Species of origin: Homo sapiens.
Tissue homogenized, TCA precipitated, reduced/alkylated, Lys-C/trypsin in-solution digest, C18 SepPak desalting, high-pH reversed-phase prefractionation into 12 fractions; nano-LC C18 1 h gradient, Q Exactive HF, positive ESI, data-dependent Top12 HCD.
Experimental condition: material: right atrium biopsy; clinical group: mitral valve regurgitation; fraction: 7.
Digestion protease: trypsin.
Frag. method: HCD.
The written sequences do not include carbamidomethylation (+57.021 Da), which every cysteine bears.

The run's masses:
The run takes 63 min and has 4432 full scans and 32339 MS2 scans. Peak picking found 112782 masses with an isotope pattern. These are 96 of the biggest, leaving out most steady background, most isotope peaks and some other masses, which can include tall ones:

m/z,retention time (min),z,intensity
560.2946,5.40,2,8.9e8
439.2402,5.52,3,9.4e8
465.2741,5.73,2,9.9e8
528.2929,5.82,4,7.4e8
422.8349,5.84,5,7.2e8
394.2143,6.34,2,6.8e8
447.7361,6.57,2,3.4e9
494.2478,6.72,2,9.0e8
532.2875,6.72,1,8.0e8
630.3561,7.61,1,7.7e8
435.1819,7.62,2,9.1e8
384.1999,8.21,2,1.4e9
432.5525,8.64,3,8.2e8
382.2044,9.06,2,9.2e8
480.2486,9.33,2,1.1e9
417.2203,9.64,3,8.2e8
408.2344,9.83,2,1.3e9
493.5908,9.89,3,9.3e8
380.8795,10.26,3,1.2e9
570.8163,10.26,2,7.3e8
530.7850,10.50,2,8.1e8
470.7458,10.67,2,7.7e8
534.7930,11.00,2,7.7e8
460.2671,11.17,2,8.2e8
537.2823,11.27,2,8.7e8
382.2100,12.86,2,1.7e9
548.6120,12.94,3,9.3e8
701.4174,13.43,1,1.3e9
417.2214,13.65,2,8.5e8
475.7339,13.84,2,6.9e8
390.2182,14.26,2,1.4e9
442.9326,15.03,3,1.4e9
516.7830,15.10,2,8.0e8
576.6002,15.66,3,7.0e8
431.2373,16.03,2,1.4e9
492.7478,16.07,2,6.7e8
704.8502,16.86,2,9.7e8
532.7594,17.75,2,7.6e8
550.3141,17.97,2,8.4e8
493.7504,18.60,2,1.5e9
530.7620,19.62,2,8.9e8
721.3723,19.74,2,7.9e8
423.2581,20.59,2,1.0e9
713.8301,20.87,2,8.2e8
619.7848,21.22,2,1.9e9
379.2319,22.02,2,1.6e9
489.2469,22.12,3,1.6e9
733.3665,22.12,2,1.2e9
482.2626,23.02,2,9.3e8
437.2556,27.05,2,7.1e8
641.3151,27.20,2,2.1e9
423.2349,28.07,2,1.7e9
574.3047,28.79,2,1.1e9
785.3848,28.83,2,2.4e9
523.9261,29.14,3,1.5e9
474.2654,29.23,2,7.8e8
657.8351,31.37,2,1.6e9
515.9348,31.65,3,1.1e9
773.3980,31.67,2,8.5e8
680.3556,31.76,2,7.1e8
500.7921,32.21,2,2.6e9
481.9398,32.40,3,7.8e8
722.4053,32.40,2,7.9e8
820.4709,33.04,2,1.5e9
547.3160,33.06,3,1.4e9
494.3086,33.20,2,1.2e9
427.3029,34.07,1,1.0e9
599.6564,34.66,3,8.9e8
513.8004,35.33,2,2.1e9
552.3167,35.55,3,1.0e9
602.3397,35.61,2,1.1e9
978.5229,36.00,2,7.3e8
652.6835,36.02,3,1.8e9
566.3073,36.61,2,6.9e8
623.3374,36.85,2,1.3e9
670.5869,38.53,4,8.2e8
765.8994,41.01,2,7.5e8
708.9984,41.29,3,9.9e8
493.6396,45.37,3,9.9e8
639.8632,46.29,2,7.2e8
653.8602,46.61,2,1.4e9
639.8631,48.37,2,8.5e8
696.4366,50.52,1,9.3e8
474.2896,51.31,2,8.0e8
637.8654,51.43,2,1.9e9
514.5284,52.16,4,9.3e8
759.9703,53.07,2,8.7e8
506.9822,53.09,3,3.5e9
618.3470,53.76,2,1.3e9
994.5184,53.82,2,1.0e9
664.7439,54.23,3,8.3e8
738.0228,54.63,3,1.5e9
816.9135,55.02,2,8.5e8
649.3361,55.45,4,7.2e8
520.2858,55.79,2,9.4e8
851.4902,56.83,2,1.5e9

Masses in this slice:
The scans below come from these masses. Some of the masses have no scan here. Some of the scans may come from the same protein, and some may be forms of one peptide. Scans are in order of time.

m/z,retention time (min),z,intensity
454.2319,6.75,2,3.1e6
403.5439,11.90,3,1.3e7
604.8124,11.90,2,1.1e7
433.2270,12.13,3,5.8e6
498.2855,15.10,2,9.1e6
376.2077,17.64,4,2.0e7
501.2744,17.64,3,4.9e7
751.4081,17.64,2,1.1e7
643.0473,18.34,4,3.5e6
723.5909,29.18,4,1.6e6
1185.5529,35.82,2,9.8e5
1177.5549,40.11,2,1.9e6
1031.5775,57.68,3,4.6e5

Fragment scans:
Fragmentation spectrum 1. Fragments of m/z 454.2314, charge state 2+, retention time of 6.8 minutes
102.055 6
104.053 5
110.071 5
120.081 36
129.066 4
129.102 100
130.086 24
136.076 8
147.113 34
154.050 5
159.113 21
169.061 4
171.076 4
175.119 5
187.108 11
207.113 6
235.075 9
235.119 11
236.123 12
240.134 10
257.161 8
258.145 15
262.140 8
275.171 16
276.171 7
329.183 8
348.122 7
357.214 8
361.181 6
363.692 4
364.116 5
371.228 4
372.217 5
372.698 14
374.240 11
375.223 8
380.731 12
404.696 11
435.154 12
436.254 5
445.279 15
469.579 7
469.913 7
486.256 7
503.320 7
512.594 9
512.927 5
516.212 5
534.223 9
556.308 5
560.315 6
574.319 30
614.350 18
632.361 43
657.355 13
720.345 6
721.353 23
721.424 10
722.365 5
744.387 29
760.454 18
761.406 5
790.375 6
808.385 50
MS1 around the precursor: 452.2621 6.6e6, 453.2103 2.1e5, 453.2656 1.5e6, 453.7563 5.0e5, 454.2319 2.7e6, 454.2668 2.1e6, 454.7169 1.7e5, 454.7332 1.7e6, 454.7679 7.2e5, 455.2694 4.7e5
Explained peaks: 147.11 [y1 +K], 275.17 [y2 +Q], 374.24 [y3 +V], 445.28 [y4 +A], 574.32 [y5 +E], 721.35 [y6 +M(ox)], 361.18 [y6^2], 808.39 [y7 +S], 404.70 [y7^2], 187.11 [b2 +VS], 534.22 [b5 +M(ox)EA], 129.10 [y1-H2O], 130.09 [y1-NH3], 257.16 [y2-H2O], 258.15 [y2-NH3], 357.21 [y3-NH3], 556.31 [y5-H2O], 657.36 [y6-CH4SO], 329.18 [y6-CH4SO^2], 744.39 [y7-CH4SO], 790.38 [y7-H2O], 372.70 [y7-CH4SO^2], 516.21 [b5-H2O], 159.11 [a2], 348.12 [internal-M(ox)EA], 364.12 [internal-SM(ox)E], 435.15 [internal-SM(ox)EA], 102.06 [immonium E], 104.05 [immonium M]
Candidate peptides:
  VSM(ox)EAVQK (confidence 99%)

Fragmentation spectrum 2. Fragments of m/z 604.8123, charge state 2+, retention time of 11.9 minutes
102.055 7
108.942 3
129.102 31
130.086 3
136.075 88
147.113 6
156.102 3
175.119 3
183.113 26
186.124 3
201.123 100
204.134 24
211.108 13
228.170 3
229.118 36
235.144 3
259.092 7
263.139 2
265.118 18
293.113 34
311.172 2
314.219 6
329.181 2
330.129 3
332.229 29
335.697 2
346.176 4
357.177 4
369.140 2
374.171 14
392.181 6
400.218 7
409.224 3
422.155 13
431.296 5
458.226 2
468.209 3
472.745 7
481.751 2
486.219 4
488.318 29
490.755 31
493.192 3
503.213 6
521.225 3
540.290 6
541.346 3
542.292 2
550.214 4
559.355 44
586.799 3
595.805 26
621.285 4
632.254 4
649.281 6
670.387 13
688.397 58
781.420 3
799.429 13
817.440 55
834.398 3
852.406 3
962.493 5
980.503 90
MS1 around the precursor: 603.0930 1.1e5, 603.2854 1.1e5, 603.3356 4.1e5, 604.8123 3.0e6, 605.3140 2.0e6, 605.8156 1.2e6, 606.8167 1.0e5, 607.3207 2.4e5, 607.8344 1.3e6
Explained peaks: 147.11 [y1 +K], 204.13 [y2 +G], 332.23 [y3 +K], 431.30 [y4 +V], 488.32 [y5 +G], 559.36 [y6 +A], 688.40 [y7 +E], 817.44 [y8 +E], 409.22 [y8^2], 980.50 [y9 +Y], 490.76 [y9^2], 540.29 [y10^2 +V], 229.12 [b2 +EV], 392.18 [b3 +Y], 521.23 [b4 +E], 129.10 [y1-H2O], 130.09 [y1-NH3], 186.12 [y2-H2O], 314.22 [y3-H2O], 670.39 [y7-H2O], 335.70 [y7-H2O^2], 799.43 [y8-H2O], 400.22 [y8-H2O^2], 962.49 [y9-H2O], 481.75 [y9-H2O^2], 211.11 [b2-H2O], 374.17 [b3-H2O], 503.21 [b4-H2O], 632.25 [b5-H2O], 102.06 [a1], 201.12 [a2], 595.81 [p-H2O^2], 228.17 [internal-VK], 235.14 [internal-VY-CO], 259.09 [internal-EE], 263.14 [internal-VY], 265.12 [internal-YE-CO], 293.11 [internal-YE], 330.13 [internal-EEA], 357.18 [internal-EAGV], 422.16 [internal-YEE], 493.19 [internal-YEEA], 136.08 [immonium Y]
Candidate peptides:
  EVYEEAGVKGK (confidence 99%)

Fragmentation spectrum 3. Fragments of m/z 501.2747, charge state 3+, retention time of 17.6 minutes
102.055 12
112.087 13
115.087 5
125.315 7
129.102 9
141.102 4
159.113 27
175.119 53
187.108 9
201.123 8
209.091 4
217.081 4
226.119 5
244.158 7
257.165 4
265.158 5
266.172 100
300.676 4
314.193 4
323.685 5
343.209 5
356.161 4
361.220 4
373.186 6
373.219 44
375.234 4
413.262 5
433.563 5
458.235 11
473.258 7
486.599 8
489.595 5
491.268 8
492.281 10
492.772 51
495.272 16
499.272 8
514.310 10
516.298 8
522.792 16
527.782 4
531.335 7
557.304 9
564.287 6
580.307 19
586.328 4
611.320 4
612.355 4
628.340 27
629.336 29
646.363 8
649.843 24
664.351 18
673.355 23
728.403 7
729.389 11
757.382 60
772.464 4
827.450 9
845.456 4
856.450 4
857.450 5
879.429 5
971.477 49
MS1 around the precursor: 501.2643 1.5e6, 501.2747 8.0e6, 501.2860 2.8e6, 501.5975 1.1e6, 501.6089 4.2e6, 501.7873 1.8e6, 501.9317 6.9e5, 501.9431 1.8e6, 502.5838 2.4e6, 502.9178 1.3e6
Explained peaks: 175.12 [y1 +R], 531.34 [y4 +TVR], 266.17 [y4^2], 646.36 [y5 +D], 323.69 [y5^2], 373.22 [y6^2 +V], 473.26 [y8^2 +AE], 522.79 [y9^2 +V], 580.31 [y10^2 +D], 187.11 [b2 +SV], 343.21 [b3 +R], 458.24 [b4 +D], 557.30 [b5 +V], 628.34 [b6 +A], 757.38 [b7 +E], 856.45 [b8 +V], 971.48 [b9 +D], 664.35 [b12^2 +TVR], 314.19 [y2-NH3], 413.26 [y3-NH3], 514.31 [y4-NH3], 257.17 [y4-H2O^2], 629.34 [y5-NH3], 728.40 [y6-NH3], 857.45 [y7-NH3], 649.84 [y11-NH3^2], 611.32 [b6-NH3], 159.11 [a2], 729.39 [a7], 495.27 [p-H2O^3], 201.12 [internal-TV], 217.08 [internal-DT], 102.06 [immonium E], 112.09 [immonium R-NH3]
Candidate peptides:
  SVRDVAEVDTVRR (confidence 99%)

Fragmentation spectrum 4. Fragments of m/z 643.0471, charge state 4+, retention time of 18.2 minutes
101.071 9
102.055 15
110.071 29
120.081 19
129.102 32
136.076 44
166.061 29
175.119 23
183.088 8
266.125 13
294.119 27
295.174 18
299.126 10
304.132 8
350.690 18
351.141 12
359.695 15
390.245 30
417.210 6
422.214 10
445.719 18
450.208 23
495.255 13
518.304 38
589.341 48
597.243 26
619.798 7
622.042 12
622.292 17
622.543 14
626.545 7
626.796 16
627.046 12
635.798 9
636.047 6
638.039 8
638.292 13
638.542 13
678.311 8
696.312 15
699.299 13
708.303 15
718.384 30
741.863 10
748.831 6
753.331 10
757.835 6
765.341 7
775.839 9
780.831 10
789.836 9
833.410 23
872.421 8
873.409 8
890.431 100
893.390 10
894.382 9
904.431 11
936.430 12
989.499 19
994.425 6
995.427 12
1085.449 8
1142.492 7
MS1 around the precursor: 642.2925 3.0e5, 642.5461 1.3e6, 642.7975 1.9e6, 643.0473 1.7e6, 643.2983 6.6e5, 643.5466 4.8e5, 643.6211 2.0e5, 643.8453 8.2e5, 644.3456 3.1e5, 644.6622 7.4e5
Explained peaks: none made
Candidate peptides: no confident match

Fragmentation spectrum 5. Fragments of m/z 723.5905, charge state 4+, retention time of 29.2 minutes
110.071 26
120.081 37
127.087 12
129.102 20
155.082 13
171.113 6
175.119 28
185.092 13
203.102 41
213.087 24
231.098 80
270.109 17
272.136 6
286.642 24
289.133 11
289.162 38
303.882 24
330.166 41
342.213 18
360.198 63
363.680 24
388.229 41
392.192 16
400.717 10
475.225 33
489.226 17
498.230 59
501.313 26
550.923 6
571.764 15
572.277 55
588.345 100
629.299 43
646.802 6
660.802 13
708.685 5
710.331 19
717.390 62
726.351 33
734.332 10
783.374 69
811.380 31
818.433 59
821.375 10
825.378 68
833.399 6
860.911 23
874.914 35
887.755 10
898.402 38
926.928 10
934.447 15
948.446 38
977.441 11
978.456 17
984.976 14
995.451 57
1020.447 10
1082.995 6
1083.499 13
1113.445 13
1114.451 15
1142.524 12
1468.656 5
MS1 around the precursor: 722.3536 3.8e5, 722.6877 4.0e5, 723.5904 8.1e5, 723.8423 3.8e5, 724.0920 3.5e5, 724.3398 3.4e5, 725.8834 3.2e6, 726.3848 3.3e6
Explained peaks: none made
Candidate peptides: none found

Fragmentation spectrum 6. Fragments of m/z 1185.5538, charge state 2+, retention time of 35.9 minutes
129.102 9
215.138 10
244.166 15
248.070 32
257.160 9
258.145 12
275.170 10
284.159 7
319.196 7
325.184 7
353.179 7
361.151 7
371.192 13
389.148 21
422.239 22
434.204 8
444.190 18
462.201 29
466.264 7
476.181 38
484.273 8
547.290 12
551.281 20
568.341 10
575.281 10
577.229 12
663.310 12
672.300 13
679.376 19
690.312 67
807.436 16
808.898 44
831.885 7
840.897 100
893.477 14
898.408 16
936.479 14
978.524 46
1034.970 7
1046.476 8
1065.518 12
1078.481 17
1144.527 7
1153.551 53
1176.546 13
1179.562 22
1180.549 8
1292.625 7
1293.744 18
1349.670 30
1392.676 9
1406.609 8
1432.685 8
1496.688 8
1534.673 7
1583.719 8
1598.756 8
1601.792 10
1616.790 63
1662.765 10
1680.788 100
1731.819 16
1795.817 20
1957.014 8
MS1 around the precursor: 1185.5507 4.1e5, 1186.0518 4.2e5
Explained peaks: 275.17 [y2 +QK], 422.24 [y3 +F], 551.28 [y4 +E], 679.38 [y5 +K], 807.44 [y6 +Q], 936.48 [y7 +E], 1065.52 [y8 +E], 1179.56 [y9 +N], 1349.67 [y11 +GL], 1496.69 [y12 +M(ox)], 1583.72 [y13 +S], 1680.79 [y14 +P], 840.90 [y14^2], 1795.82 [y15 +D], 898.41 [y15^2], 1034.97 [y17^2 +CI], 1078.48 [y18^2 +S], 215.14 [b2 +LT], 462.20 [b4 +SC], 575.28 [b5 +I], 690.31 [b6 +D], 129.10 [y1-H2O], 257.16 [y2-H2O], 258.15 [y2-NH3], 1616.79 [y14-CH4SO], 1662.77 [y14-H2O], 808.90 [y14-CH4SO^2], 831.89 [y14-H2O^2], 1731.82 [y15-CH4SO], 284.16 [b3-H2O], 444.19 [b4-H2O], 672.30 [b6-H2O], 434.20 [a4], 547.29 [a5], 1153.55 [p-CH4SO^2], 1176.55 [p-H2O^2], 248.07 [internal-SC], 361.15 [internal-SCI], 389.15 [internal-CID], 476.18 [internal-SCID]
Candidate peptides:
  LTSCIDPSM(ox)GLNEEQKEFQK (confidence 99%)

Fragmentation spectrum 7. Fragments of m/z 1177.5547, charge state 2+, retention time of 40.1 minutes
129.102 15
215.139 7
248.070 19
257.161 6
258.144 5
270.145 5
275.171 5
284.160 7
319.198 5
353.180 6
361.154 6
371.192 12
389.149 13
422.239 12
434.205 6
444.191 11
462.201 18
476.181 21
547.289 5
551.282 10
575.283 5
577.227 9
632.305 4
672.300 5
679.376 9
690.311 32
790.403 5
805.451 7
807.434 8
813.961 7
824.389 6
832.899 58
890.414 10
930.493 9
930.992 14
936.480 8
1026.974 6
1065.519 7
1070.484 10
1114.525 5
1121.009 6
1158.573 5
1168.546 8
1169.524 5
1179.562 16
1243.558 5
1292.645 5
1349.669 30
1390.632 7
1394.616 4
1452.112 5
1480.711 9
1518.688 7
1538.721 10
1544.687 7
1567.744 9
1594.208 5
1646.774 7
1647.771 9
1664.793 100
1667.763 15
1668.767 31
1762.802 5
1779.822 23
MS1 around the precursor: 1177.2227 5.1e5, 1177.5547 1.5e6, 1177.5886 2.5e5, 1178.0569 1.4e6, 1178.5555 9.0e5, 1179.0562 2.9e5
Compared with scan 6, this peptide measures about 16.00 Da lighter. The peaks in common include that scan's y3, y4, y5, y6, y7, y8, y9 and y11. Shifted by that mass, divided by the ion's charge: scan 6's y12 to 1480.71, y13 to 1567.74, y14 to 1664.79, y14^2 to 832.90, y15 to 1779.82.
Explained peaks: 275.17 [y2 +QK], 422.24 [y3 +F], 551.28 [y4 +E], 679.38 [y5 +K], 807.43 [y6 +Q], 936.48 [y7 +E], 1065.52 [y8 +E], 1179.56 [y9 +N], 1292.65 [y10 +L], 1349.67 [y11 +G], 1480.71 [y12 +M], 1567.74 [y13 +S], 1664.79 [y14 +P], 832.90 [y14^2], 1779.82 [y15 +D], 890.41 [y15^2], 1026.97 [y17^2 +CI], 1070.48 [y18^2 +S], 1121.01 [y19^2 +T], 215.14 [b2 +LT], 462.20 [b4 +SC], 575.28 [b5 +I], 690.31 [b6 +D], 129.10 [y1-H2O], 257.16 [y2-H2O], 258.14 [y2-NH3], 790.40 [y6-NH3], 1646.77 [y14-H2O], 1647.77 [y14-NH3], 824.39 [y14-NH3^2], 1762.80 [y15-NH3], 284.16 [b3-H2O], 444.19 [b4-H2O], 672.30 [b6-H2O], 434.21 [a4], 547.29 [a5], 1168.55 [p-H2O^2], 248.07 [internal-SC], 361.15 [internal-SCI], 389.15 [internal-CID], 476.18 [internal-SCID]
Candidate peptides:
  LTSCIDPSMGLNEEQKEFQK (confidence 99%)

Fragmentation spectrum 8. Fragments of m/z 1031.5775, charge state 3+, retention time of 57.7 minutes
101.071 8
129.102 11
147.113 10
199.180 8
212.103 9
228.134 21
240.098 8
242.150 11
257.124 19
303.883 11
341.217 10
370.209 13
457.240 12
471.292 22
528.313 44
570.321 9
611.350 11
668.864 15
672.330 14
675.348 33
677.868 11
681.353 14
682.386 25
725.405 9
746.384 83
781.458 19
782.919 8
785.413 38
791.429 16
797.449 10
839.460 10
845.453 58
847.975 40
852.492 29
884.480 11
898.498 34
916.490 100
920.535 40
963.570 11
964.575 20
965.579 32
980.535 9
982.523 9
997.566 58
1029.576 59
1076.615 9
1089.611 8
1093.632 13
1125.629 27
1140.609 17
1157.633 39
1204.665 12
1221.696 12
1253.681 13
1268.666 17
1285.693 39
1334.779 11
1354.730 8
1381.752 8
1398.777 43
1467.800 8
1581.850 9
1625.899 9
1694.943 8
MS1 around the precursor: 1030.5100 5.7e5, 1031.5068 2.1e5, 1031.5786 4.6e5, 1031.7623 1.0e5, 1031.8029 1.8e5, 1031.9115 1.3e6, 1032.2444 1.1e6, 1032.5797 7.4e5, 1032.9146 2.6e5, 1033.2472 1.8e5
Explained peaks: 147.11 [y1 +K], 471.29 [y4 +PNI], 528.31 [y5 +G], 675.35 [y6 +M(ox)], 746.38 [y7 +A], 845.45 [y8 +V], 916.49 [y9 +A], 1029.58 [y10 +L], 1157.63 [y11 +Q], 1285.69 [y12 +Q], 1398.78 [y13 +L], 1625.90 [y15 +NI], 228.13 [b2 +LN], 672.33 [b6], 785.41 [b7 +I], 898.50 [b8 +L], 997.57 [b9 +V], 1125.63 [b10 +Q], 1253.68 [b11 +Q], 1354.73 [b12 +T], 677.87 [b12^2], 1581.85 [b14 +LN], 791.43 [b14^2], 1694.94 [b15 +I], 847.98 [b15^2], 129.10 [y1-H2O], 611.35 [y6-CH4SO], 682.39 [y7-CH4SO], 781.46 [y8-CH4SO], 852.49 [y9-CH4SO], 965.58 [y10-CH4SO], 1093.63 [y11-CH4SO], 1140.61 [y11-NH3], 1221.70 [y12-CH4SO], 1268.67 [y12-NH3], 1334.78 [y13-CH4SO], 1381.75 [y13-NH3], 980.54 [b9-NH3], 668.86 [b12-H2O^2], 725.41 [b13-H2O^2], 782.92 [b14-NH3^2], 839.46 [b15-NH3^2], 212.10 [internal-PN], 242.15 [internal-LQ], 257.12 [internal-QQ], 341.22 [internal-LVQ], 370.21 [internal-LQQ], 457.24 [internal-VQQT], 101.07 [immonium Q]
Candidate peptides:
  LNDSNKILVQQTLNILQQLAVAM(ox)GPNIK (confidence 99%)

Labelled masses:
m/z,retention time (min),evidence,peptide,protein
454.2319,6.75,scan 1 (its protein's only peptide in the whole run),VSM(ox)EAVQK,CRYZL1 (rests on one peptide)
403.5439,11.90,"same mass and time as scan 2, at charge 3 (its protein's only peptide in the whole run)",EVYEEAGVKGK,NUDT4 (or a close relative) (rests on one peptide)
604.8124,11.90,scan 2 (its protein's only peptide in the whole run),EVYEEAGVKGK,NUDT4 (or a close relative) (rests on one peptide)
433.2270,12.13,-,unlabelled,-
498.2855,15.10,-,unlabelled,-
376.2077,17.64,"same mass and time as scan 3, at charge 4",SVRDVAEVDTVRR,PLEC
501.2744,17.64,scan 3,SVRDVAEVDTVRR,PLEC
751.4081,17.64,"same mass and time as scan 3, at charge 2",SVRDVAEVDTVRR,PLEC
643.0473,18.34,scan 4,unlabelled,-
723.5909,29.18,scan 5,unlabelled,-
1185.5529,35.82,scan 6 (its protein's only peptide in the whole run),LTSCIDPSM(ox)GLNEEQKEFQK,ACAD8 (rests on one peptide)
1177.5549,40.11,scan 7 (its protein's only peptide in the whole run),LTSCIDPSMGLNEEQKEFQK,ACAD8 (rests on one peptide)
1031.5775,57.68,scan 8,LNDSNKILVQQTLNILQQLAVAM(ox)GPNIK,CKAP5